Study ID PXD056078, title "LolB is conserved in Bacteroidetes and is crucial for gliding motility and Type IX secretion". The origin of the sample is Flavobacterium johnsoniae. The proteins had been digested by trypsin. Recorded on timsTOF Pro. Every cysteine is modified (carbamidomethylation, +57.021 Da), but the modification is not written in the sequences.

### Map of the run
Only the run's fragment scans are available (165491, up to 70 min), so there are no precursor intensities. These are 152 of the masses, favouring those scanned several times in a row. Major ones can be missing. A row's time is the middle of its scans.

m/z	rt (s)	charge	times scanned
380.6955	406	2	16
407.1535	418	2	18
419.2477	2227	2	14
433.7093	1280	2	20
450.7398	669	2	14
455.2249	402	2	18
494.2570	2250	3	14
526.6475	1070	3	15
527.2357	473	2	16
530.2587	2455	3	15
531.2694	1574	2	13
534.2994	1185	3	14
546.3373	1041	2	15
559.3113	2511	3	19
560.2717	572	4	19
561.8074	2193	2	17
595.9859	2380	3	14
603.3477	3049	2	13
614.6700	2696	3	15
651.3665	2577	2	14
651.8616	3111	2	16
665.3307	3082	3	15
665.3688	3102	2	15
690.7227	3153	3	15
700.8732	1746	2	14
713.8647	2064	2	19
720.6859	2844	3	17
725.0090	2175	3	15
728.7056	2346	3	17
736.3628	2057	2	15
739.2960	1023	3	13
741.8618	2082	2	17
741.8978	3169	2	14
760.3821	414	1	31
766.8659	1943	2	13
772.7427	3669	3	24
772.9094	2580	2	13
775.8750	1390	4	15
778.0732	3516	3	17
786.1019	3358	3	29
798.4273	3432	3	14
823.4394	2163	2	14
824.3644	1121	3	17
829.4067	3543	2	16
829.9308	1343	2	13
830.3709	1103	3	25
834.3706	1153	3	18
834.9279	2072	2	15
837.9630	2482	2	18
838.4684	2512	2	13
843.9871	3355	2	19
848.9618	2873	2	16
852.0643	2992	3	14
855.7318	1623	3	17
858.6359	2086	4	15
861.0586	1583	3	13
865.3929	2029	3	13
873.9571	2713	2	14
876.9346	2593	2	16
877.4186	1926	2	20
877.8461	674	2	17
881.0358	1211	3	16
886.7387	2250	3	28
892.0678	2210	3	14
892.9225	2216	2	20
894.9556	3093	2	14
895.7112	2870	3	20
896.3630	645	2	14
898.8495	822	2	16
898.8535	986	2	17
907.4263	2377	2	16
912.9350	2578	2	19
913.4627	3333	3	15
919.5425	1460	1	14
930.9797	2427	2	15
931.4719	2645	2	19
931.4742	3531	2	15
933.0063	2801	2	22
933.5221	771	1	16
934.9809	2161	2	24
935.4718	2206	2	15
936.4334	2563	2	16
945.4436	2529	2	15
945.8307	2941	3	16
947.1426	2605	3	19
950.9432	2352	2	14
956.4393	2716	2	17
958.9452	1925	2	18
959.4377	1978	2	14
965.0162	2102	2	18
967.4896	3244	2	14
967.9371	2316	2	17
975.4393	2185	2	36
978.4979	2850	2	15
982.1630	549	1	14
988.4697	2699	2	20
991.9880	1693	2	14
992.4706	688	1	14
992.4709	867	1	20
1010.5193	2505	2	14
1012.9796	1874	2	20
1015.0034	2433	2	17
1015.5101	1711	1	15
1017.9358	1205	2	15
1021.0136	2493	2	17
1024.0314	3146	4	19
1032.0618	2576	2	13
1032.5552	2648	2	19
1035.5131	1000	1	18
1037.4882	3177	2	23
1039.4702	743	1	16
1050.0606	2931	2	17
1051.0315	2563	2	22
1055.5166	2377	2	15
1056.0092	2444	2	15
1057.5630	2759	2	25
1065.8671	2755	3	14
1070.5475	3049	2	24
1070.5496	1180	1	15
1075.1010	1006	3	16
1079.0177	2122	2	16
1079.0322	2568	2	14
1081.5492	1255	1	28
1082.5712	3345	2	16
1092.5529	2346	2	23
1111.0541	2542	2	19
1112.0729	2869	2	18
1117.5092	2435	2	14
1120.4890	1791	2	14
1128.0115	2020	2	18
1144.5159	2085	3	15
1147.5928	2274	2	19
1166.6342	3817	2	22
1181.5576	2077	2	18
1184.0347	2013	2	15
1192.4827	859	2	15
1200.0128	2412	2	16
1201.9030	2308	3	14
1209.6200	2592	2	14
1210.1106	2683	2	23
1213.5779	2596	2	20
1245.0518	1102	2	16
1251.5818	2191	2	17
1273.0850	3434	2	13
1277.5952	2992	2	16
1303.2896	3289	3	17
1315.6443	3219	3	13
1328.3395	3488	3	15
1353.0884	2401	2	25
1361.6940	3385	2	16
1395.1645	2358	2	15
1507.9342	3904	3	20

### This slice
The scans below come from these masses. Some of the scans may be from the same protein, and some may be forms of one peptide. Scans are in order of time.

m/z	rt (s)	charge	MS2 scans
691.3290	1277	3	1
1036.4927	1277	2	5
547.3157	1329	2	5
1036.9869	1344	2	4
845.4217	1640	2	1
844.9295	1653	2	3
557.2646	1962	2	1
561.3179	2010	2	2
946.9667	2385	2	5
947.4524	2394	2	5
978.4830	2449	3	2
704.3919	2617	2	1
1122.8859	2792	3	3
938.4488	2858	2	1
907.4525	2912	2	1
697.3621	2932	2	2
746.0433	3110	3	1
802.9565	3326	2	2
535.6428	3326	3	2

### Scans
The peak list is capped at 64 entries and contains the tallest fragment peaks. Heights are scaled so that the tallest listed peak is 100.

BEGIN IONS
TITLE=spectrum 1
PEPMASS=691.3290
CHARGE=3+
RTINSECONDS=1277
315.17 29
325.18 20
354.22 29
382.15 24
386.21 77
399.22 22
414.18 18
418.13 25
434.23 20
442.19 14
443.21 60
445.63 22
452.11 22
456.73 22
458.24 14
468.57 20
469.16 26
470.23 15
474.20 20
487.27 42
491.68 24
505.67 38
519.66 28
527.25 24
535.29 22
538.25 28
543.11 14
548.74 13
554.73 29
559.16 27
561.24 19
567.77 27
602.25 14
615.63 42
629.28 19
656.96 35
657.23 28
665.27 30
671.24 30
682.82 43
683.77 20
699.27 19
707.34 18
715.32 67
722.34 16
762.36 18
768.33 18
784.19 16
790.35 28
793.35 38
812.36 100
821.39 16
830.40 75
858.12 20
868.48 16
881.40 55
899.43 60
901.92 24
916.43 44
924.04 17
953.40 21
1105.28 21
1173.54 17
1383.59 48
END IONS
Peak identities:
y7-NH3	812.36
y3	386.21
b9	899.43
b9-H2O	881.40
y8	916.43
y4	487.27
b3	315.17
y11	1173.54
y4-NH3	470.23
Proposed peptide: SINGNNDLAVSASNNNTPNR
How sure: 90%
Source protein: TonB-dependent transporter Oar-like beta-barrel domain-containing protein (Fjoh_3841, A5FD66)

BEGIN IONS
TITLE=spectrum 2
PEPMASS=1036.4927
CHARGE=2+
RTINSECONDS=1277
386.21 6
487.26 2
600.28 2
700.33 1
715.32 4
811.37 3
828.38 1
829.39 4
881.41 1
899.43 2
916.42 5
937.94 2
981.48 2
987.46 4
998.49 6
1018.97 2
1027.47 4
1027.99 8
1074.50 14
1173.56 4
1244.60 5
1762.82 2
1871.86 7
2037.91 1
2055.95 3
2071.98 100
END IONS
Same neutral mass as scan 1, in a different charge state and at about the same time. Recurring here: that scan's b9, y3, y4, y8 and y11.
Peak identities:
prec	2071.98
y10	1074.50
prec-NH3 2+	1027.99
y18	1871.86
y3	386.21
b10	998.49
y8	916.42
y12	1244.60
y11	1173.56
y7	829.39
y9	987.46
b8-NH3	811.37
y4	487.26
b9	899.43
b6	600.28
b9-H2O	881.41
b8	828.38
Proposed peptide: SINGNNDLAVSASNNNTPNR
How sure: 99%
Source protein: TonB-dependent transporter Oar-like beta-barrel domain-containing protein (Fjoh_3841, A5FD66)

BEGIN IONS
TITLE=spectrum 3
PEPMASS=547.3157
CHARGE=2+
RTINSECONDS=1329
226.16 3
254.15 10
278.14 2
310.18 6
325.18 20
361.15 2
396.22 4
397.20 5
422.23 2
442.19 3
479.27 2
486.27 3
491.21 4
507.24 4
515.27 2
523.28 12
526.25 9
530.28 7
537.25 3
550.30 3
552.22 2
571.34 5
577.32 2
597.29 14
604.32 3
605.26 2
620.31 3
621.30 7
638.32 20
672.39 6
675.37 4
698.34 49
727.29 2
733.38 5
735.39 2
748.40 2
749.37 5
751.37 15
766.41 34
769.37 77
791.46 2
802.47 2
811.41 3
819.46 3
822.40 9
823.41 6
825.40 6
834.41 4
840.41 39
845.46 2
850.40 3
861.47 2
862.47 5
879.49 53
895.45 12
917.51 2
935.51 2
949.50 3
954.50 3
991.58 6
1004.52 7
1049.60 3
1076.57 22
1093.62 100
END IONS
Peak identities:
prec	1093.62
y7	879.49
y6	766.41
y5	638.32
y4	523.28
y5-NH3	621.30
b6	672.39
y6-NH3	749.37
b5	571.34
y7-NH3	862.47
b7	819.46
y5-H2O	620.31
a7	791.46
y6-H2O	748.40
y7-H2O	861.47
Proposed peptide: TLIKDTFQK
How sure: 99%
Source protein: TonB-dependent transporter Oar-like beta-barrel domain-containing protein (Fjoh_3841, A5FD66)

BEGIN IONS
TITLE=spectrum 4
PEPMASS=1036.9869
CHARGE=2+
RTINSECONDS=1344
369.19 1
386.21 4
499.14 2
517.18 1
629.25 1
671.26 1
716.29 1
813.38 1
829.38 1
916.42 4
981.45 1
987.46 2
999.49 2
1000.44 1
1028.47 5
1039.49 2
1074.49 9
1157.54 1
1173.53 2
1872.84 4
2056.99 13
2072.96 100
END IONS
Compared with scan 2, the neutral mass is about 0.99 Da heavier. Shared peaks include that scan's y3, y8, y9 and y10. Moved by the same mass: scan 2's b8 to 829.38, b10 to 999.49, y18 to 1872.84.
Peak identities:
prec	2072.96
y10	1074.49
prec-NH3 2+	1028.47
y3	386.21
y8	916.42
y18	1872.84
b10	999.49
y9	987.46
b12	1157.54
b7	716.29
b10-H2O	981.45
y3-NH3	369.19
b8	829.38
Proposed peptide: SIN[+0.9840]GNNDLAVSASNNNTPNR
How sure: 65%
Close rivals: SINGN[+0.9840]NDLAVSASNNNTPNR, 10%; SINGNN[+0.9840]DLAVSASNNNTPNR, 10%
Positional isomers that this scan does not fully resolve.
Source protein: TonB-dependent transporter Oar-like beta-barrel domain-containing protein (Fjoh_3841, A5FD66)

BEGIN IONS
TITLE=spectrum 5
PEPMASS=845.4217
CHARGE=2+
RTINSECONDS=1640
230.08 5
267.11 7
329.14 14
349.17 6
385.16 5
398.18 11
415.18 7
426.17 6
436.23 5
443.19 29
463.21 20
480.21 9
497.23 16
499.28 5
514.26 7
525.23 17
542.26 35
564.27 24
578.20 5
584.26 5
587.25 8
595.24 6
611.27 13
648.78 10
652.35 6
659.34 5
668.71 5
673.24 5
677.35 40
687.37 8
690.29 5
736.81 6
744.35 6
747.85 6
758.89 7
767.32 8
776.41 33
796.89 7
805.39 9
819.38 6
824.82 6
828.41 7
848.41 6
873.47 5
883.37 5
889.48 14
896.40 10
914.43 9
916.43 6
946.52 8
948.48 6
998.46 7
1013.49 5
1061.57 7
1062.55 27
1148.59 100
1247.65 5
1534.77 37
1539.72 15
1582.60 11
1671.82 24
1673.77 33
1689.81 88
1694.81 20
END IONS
Peak identities:
y11	1148.59
y6	677.35
b5	542.26
y7	776.41
b4	443.19
y5	564.27
y4	463.21
b5-NH3	525.23
b3	329.14
b6-H2O	611.27
b9	914.43
y9	946.52
a5	514.26
y3	349.17
y6-H2O	659.34
y12	1247.65
int ND	230.08
b10	1013.49
Proposed peptide: VNDNVSN[+0.9840]GIVLTNSDK
How sure: 98%
Source protein: TonB-dependent transporter Oar-like beta-barrel domain-containing protein (Fjoh_3841, A5FD66)

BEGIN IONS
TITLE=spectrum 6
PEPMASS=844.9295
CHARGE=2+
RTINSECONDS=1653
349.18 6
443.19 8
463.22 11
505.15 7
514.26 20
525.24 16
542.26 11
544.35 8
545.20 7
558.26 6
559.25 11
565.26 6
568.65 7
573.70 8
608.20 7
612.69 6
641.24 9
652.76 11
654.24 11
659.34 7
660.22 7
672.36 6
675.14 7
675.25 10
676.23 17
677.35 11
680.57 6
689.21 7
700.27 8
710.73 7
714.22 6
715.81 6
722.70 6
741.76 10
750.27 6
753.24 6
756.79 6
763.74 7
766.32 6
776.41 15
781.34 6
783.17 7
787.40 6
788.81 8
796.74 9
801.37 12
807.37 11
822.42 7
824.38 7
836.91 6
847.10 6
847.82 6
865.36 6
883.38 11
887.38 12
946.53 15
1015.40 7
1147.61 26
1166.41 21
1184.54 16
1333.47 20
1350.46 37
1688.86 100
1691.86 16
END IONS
Against scan 5, the neutral mass is about 0.98 Da lighter. Recurring here: scan 5's b4, b5, y3, y4, y6, y7 and y9. Moved by the same mass: that scan's y11 to 1147.61.
Peak identities:
prec	1688.86
y11	1147.61
b5-NH3	525.24
y7	776.41
y9	946.53
y6	677.35
y4	463.22
b5	542.26
b4	443.19
y6-H2O	659.34
y13-NH3 2+	672.36
y3	349.18
Proposed peptide: VNDNVSNGIVLTNSDK
How sure: 90%
Source protein: TonB-dependent transporter Oar-like beta-barrel domain-containing protein (Fjoh_3841, A5FD66)

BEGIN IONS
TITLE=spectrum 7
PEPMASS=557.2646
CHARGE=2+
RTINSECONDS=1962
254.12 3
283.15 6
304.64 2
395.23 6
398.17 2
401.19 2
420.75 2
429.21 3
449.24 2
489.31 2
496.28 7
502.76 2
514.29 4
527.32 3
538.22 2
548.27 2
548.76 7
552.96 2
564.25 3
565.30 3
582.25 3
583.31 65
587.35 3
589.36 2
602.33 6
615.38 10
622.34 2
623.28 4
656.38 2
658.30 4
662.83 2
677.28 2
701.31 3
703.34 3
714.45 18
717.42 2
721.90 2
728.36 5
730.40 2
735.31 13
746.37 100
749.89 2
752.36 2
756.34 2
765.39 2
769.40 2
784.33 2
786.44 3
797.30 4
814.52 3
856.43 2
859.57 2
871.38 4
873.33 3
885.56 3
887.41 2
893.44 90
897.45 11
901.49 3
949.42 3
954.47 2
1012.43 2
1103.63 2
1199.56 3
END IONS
Peak identities:
y6	746.37
y7	893.44
y5	583.31
y4	496.28
y3	395.23
y6-H2O	728.36
Proposed peptide: GYFYSTTFK
How sure: 99%
Source protein: TonB-dependent transporter Oar-like beta-barrel domain-containing protein (Fjoh_3841, A5FD66)

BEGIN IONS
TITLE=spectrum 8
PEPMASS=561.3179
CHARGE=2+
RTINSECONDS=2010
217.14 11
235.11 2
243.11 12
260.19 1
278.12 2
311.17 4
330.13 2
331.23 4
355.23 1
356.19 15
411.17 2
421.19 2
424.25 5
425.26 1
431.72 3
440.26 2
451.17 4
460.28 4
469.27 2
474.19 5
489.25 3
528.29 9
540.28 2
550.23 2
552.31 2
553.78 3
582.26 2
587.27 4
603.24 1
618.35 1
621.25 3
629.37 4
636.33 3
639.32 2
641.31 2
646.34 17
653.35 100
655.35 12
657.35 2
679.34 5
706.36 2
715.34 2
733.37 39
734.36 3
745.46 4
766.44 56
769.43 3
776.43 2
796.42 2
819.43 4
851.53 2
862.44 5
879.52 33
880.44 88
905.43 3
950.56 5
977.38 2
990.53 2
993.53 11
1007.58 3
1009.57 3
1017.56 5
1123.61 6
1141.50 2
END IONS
Peak identities:
y5	653.35
y6	766.44
y7	879.52
b4	356.19
b3	243.11
y8	950.56
y9	1007.58
y5-NH3	636.33
y7 2+	440.26
prec-H2O 2+	552.31
b5	469.27
int GAIL	355.23
y3	425.26
Proposed peptide: NGAILPMLHR
How sure: 99%
Source protein: TonB-dependent transporter Oar-like beta-barrel domain-containing protein (Fjoh_3841, A5FD66)

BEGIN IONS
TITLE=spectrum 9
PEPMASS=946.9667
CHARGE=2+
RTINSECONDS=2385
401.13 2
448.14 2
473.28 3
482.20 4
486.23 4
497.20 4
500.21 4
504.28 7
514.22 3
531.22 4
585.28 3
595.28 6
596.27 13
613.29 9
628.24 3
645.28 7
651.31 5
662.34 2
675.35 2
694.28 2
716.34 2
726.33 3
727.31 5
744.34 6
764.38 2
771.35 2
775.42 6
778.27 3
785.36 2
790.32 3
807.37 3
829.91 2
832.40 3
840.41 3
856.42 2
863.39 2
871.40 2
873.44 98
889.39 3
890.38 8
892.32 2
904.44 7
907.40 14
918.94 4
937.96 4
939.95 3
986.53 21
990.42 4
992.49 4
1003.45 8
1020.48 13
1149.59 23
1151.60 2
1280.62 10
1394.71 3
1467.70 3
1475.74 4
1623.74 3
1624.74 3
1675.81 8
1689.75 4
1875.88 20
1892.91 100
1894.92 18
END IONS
Peak identities:
prec	1892.91
y8	873.44
y10	1149.59
y9	986.53
b8	907.40
b9	1020.48
b6-NH3	596.27
y11	1280.62
b6	613.29
b9-NH3	1003.45
b8-NH3	890.38
y4	504.28
b6-H2O	595.28
b7	744.34
b7-NH3	727.31
prec-H2O 2+	937.96
a9	992.49
b5	500.21
b5-H2O	482.20
b8-H2O	889.39
y15 2+	840.41
b7-H2O	726.33
y6	662.34
y8-NH3	856.42
Proposed peptide: VNGNDLMYIPNSASEIR
How sure: 99%
Source protein: TonB-dependent transporter Oar-like beta-barrel domain-containing protein (Fjoh_3841, A5FD66)

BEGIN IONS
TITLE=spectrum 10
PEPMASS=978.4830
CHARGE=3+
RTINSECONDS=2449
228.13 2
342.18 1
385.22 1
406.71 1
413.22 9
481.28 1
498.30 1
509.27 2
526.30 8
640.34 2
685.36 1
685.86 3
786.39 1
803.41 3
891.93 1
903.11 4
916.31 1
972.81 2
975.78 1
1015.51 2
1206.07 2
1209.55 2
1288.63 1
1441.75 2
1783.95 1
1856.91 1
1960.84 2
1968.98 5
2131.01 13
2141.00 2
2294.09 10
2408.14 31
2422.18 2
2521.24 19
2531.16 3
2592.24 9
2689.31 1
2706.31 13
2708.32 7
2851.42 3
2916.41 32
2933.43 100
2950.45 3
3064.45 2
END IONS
Peak identities:
prec	2933.43
y22	2408.14
y23	2521.24
y25	2706.31
y20	2131.01
y21	2294.09
b4	413.22
y24	2592.24
b5	526.30
b7	803.41
y9	1015.51
b5-NH3	509.27
prec-NH3 3+	972.81
b6	640.34
b2	228.13
b3	342.18
y25-NH3	2689.31
b7-NH3	786.39
y13 2+	685.36
a4	385.22
y17 2+	891.93
Proposed peptide: NINAINYYNANLDAPVGTFGGPDNRPR
How sure: 90%
Source protein: TonB-dependent transporter Oar-like beta-barrel domain-containing protein (Fjoh_3841, A5FD66)

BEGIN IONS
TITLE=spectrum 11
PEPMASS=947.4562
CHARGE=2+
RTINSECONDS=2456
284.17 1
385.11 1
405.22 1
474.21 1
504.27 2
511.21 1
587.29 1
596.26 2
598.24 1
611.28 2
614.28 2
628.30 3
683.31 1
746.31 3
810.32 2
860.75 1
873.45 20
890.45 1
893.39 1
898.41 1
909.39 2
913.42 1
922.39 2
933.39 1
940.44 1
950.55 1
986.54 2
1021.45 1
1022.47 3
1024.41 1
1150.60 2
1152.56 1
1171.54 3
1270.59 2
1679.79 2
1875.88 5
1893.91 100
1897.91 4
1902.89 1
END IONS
Compared with scan 9, the neutral mass is about 0.98 Da heavier. The peaks in common include scan 9's y4, y8 and y9. Shifted by that mass: scan 9's b6 to 614.28, b9 to 1021.45.
Peak identities:
y8	873.45
y15	1679.79
y9	986.54
b6-H2O	596.26
b6	614.28
y4	504.27
b9	1021.45
Proposed peptide: VN[+0.9840]GNDLMYIPNSASEIR
How sure: 60%
Source protein: TonB-dependent transporter Oar-like beta-barrel domain-containing protein (Fjoh_3841, A5FD66), if the peptide is right

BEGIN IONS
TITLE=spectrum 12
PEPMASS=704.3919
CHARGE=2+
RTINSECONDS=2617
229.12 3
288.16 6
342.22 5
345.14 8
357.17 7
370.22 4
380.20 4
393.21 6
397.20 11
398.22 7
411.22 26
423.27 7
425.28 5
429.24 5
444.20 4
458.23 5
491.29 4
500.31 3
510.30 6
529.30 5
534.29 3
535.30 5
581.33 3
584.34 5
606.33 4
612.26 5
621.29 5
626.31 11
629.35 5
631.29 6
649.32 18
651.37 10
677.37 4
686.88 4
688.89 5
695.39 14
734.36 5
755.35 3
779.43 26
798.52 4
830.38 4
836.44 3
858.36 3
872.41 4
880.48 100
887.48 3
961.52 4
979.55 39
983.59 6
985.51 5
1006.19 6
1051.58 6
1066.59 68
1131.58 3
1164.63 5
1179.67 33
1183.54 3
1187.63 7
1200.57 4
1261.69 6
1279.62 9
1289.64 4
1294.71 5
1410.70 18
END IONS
Peak identities:
y7	880.48
y9	1066.59
y8	979.55
y10	1179.67
y6	779.43
b4-H2O	411.22
prec-H2O 2+	695.39
y5	651.37
int TQD	345.14
y3	423.27
int SVT	288.16
b11	1261.69
b5-H2O	510.30
int TQDI	458.23
b6	629.35
y11	1294.71
b9	985.51
b4	429.24
y8-H2O	961.52
b10-NH3	1131.58
b2	229.12
y10-H2O 2+	581.33
Proposed peptide: LDLSVTQDIYIK
How sure: 99%
Source protein: TonB-dependent transporter Oar-like beta-barrel domain-containing protein (Fjoh_3841, A5FD66)

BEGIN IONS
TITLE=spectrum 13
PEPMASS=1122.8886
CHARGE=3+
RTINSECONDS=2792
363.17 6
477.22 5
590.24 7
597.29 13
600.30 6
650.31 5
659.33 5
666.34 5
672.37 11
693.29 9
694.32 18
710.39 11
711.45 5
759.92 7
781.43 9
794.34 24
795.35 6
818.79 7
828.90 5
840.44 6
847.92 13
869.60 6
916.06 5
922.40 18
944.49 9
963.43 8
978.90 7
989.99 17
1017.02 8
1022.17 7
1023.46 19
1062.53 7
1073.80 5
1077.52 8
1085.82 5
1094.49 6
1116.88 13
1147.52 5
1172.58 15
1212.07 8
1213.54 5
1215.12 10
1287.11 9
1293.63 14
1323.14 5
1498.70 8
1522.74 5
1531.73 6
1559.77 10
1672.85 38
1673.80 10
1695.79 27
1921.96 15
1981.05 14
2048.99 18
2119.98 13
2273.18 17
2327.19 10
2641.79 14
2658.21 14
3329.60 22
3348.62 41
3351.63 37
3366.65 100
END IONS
Peak identities:
prec	3366.65
b17	1672.85
y7	794.34
y9	1023.46
y8	922.40
b22	2273.18
y18 2+	989.99
y17	1921.96
y24 2+	1293.63
y15 2+	847.92
b6	597.29
prec-H2O 3+	1116.88
b7	710.39
int PVYQLA	672.37
b23-NH3	2327.19
b16	1559.77
b8	781.43
y6	693.29
b9	944.49
y13	1498.70
y19-NH3 2+	1017.02
y23 2+	1212.07
y10	1094.49
y29-H2O 2+	1531.73
y12-H2O 2+	659.33
y4	477.22
Proposed peptide: ATNPNVLAYNSTAAGNIPVYQLATQTDTNGMR
How sure: 90%
Source protein: TonB-dependent transporter Oar-like beta-barrel domain-containing protein (Fjoh_3841, A5FD66)

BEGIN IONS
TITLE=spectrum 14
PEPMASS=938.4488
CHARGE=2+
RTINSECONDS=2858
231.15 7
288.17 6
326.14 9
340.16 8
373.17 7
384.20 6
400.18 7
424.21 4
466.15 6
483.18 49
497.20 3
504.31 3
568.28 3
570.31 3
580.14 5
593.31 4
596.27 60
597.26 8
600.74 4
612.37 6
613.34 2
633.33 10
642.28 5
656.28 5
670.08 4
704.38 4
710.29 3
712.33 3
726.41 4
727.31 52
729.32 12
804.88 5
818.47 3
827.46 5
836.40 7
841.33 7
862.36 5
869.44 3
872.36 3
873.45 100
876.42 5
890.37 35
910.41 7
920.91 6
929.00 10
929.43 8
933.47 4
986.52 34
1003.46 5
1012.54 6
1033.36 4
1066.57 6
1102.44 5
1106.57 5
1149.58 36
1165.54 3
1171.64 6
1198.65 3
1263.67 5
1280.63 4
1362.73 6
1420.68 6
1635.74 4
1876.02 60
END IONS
Peak identities:
y8	873.45
b6	596.27
b7	727.31
b5	483.18
y10	1149.58
b8	890.37
y9	986.52
b9	1003.46
y11	1280.63
b7-NH3	710.29
b8-H2O	872.36
Proposed peptide: VN[-17.0265]GNDLMYIPNSASEIR
How sure: 20%
Close rivals: VNGN[-17.0265]DLMYIPNSASEIR, 15%
Positional isomers that this scan does not fully resolve.
Source protein: TonB-dependent transporter Oar-like beta-barrel domain-containing protein (Fjoh_3841, A5FD66), if the peptide is right

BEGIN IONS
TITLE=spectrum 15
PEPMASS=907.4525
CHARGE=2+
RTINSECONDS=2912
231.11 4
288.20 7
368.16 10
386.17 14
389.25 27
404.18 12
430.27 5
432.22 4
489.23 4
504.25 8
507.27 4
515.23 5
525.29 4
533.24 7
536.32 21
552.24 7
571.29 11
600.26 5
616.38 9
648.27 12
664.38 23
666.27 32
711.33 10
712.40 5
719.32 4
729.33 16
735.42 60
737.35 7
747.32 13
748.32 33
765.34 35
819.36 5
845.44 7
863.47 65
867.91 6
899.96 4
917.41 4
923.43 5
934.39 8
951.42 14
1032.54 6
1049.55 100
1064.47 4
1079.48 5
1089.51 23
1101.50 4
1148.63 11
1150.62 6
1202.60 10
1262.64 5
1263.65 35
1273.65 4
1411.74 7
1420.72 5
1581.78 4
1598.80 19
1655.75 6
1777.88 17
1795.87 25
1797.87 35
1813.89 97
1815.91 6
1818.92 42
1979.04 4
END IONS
Peak identities:
y8	1049.55
prec	1813.89
y7	863.47
y6	735.42
y10	1263.65
b7	765.34
b7-NH3	748.32
b6	666.27
y3	389.25
y5	664.38
y4	536.32
y13	1598.80
b4-H2O	386.17
b8	951.42
b7-H2O	747.32
b4	404.18
b6-H2O	648.27
y9	1148.63
b8-NH3	934.39
b5-H2O	533.24
y2	288.20
y8-NH3	1032.54
a8	923.43
b9	1079.48
y13-NH3	1581.78
y8 2+	525.29
Proposed peptide: NTSTFDVWQAQFTIR
How sure: 99%
Source protein: TonB-dependent transporter Oar-like beta-barrel domain-containing protein (Fjoh_3841, A5FD66)

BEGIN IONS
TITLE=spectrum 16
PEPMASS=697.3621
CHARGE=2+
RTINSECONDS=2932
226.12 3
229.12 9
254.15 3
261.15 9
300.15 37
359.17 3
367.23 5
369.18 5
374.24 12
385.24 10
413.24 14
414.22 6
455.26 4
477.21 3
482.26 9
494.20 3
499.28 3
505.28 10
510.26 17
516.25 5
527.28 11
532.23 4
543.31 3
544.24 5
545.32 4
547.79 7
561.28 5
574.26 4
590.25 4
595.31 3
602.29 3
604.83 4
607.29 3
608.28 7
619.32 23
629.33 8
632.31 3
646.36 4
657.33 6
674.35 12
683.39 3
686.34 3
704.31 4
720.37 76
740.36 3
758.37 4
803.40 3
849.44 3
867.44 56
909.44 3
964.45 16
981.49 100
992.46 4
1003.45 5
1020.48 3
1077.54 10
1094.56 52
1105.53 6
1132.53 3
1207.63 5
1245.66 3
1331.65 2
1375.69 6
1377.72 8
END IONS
Peak identities:
y8	981.49
y6	720.37
y7	867.44
y9	1094.56
b3	300.15
y5	619.32
b5-NH3	510.26
y8-NH3	964.45
b4	413.24
y3	374.24
b6	674.35
b5	527.28
a4	385.24
y4	505.28
y9-NH3	1077.54
y2	261.15
y9 2+	547.79
b6-NH3	657.33
y10	1207.63
b9-NH3	1003.45
b7-NH3	758.37
a6	646.36
y7-H2O	849.44
y5-NH3	602.29
a5	499.28
b9	1020.48
int NML	359.17
Proposed peptide: ADILNFTNMLNK
How sure: 99%
Source protein: TonB-dependent transporter Oar-like beta-barrel domain-containing protein (Fjoh_3841, A5FD66)

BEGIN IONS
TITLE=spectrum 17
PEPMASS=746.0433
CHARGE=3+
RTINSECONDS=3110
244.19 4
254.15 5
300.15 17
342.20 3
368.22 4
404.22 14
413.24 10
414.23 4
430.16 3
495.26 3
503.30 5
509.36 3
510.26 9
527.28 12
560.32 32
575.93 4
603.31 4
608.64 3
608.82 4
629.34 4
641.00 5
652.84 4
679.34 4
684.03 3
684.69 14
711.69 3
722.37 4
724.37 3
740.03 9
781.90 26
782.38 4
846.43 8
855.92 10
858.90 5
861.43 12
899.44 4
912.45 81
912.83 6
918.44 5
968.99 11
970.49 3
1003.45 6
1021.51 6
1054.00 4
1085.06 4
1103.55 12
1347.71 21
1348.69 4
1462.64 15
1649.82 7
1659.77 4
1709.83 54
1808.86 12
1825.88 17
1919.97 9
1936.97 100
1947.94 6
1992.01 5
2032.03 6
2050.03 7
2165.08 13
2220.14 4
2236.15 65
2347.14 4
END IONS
Compared with scan 16, this peptide measures about 842.40 Da heavier. Shared peaks include that scan's b3, b4 and b5. Shifted by that mass, divided by the ion's charge: scan 16's y2 to 1103.55 (y9 here), y4 to 1347.71 (y11 here), y7 to 1709.83 (y14 here), y9 to 1936.97 (y16 here), y9 2+ to 968.99 (y16 2+ here).
Peak identities:
y16	1936.97
y15 2+	912.45
y14	1709.83
y5	560.32
y13 2+	781.90
y11	1347.71
b3	300.15
y3	404.22
y18	2165.08
y7	861.43
b5	527.28
y9	1103.55
y16 2+	968.99
b4	413.24
b5-NH3	510.26
y16-NH3	1919.97
prec-H2O 3+	740.03
y14-H2O 2+	846.43
y17	2050.03
y17-H2O	2032.03
b9-NH3	1003.45
b15-NH3 2+	858.90
y4	503.30
y10 2+	608.82
y12-H2O 2+	722.37
b12-H2O 2+	679.34
b14-NH3	1659.77
int DIL	342.20
y17 3+	684.03
y8 2+	495.26
Proposed peptide: ADILNFTNMLNKDWGVTQR
How sure: 99%
Source protein: TonB-dependent transporter Oar-like beta-barrel domain-containing protein (Fjoh_3841, A5FD66)

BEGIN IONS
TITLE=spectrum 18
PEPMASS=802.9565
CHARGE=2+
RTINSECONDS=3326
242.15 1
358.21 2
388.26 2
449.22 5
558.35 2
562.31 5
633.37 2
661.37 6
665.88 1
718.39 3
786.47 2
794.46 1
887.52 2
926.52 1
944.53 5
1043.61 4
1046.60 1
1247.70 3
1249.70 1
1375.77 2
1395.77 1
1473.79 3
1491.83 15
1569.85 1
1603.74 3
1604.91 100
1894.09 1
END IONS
Peak identities:
prec	1604.91
y14	1491.83
b6	661.37
int PFGF	449.22
y9	944.53
b5	562.31
y10	1043.61
b7	718.39
y12	1247.70
y3	388.26
a6	633.37
y8	887.52
b3	358.21
y5	558.35
y7	786.47
y9-H2O	926.52
Proposed peptide: LPFGFVGTVEGIIQK
How sure: 99%
Source protein: TonB-dependent transporter Oar-like beta-barrel domain-containing protein (Fjoh_3841, A5FD66)

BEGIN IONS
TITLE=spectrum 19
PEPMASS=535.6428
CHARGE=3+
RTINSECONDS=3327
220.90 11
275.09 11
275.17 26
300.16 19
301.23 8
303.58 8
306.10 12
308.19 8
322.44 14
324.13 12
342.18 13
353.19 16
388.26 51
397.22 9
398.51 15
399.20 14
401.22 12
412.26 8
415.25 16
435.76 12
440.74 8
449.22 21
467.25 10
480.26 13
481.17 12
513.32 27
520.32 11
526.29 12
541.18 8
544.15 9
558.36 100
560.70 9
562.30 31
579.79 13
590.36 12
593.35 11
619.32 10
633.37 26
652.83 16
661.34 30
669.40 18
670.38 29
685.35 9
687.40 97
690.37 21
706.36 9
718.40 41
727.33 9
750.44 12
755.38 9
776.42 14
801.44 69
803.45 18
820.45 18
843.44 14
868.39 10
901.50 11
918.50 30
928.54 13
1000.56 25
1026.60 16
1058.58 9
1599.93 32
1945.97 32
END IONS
The same neutral mass as scan 18, in a different charge state and at about the same time. The peaks in common include that scan's b5, b7, y3 and y5.
Peak identities:
y5	558.36
y6	687.40
b8-H2O	801.44
y3	388.26
b7	718.40
b5	562.30
b9	918.50
y6-NH3	670.38
y2	275.17
int PFGF	449.22
int EGI	300.16
y6-H2O	669.40
y10-NH3	1026.60
b4-H2O	397.22
int GIIQ	412.26
Proposed peptide: LPFGFVGTVEGIIQK
How sure: 90%
Source protein: TonB-dependent transporter Oar-like beta-barrel domain-containing protein (Fjoh_3841, A5FD66)

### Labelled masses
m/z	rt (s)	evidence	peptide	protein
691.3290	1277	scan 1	SINGNNDLAVSASNNNTPNR	TonB-dependent transporter Oar-like beta-barrel domain-containing protein (A5FD66)
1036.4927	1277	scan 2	SINGNNDLAVSASNNNTPNR	TonB-dependent transporter Oar-like beta-barrel domain-containing protein (A5FD66)
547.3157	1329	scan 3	TLIKDTFQK	TonB-dependent transporter Oar-like beta-barrel domain-containing protein (A5FD66)
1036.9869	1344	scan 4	SIN[+0.9840]GNNDLAVSASNNNTPNR (site uncertain)	TonB-dependent transporter Oar-like beta-barrel domain-containing protein (A5FD66)
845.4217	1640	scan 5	VNDNVSN[+0.9840]GIVLTNSDK	TonB-dependent transporter Oar-like beta-barrel domain-containing protein (A5FD66)
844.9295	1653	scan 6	VNDNVSNGIVLTNSDK	TonB-dependent transporter Oar-like beta-barrel domain-containing protein (A5FD66)
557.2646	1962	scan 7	GYFYSTTFK	TonB-dependent transporter Oar-like beta-barrel domain-containing protein (A5FD66)
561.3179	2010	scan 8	NGAILPMLHR	TonB-dependent transporter Oar-like beta-barrel domain-containing protein (A5FD66)
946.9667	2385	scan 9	VNGNDLMYIPNSASEIR	TonB-dependent transporter Oar-like beta-barrel domain-containing protein (A5FD66)
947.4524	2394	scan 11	VN[+0.9840]GNDLMYIPNSASEIR (uncertain)	TonB-dependent transporter Oar-like beta-barrel domain-containing protein (A5FD66), if the peptide is right
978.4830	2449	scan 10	NINAINYYNANLDAPVGTFGGPDNRPR	TonB-dependent transporter Oar-like beta-barrel domain-containing protein (A5FD66)
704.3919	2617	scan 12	LDLSVTQDIYIK	TonB-dependent transporter Oar-like beta-barrel domain-containing protein (A5FD66)
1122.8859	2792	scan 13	ATNPNVLAYNSTAAGNIPVYQLATQTDTNGMR	TonB-dependent transporter Oar-like beta-barrel domain-containing protein (A5FD66)
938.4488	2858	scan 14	VN[-17.0265]GNDLMYIPNSASEIR (only a guess)	TonB-dependent transporter Oar-like beta-barrel domain-containing protein (A5FD66), if the peptide is right
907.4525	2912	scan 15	NTSTFDVWQAQFTIR	TonB-dependent transporter Oar-like beta-barrel domain-containing protein (A5FD66)
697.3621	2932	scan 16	ADILNFTNMLNK	TonB-dependent transporter Oar-like beta-barrel domain-containing protein (A5FD66)
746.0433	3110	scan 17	ADILNFTNMLNKDWGVTQR	TonB-dependent transporter Oar-like beta-barrel domain-containing protein (A5FD66)
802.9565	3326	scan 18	LPFGFVGTVEGIIQK	TonB-dependent transporter Oar-like beta-barrel domain-containing protein (A5FD66)
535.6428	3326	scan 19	LPFGFVGTVEGIIQK	TonB-dependent transporter Oar-like beta-barrel domain-containing protein (A5FD66)

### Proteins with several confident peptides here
- Scans 1, 2, 3, 4, 5, 6, 7, 8, 9, 10, 12, 13, 15, 16, 17, 18 and 19: 13 peptides of TonB-dependent transporter Oar-like beta-barrel domain-containing protein (Fjoh_3841, A5FD66). These scans cover residues 749-790, 800-824, 863-882, 928-944, 993-1014 and 1026-1100 of its 1105 residues. Scans 11 and 14 may belong here too.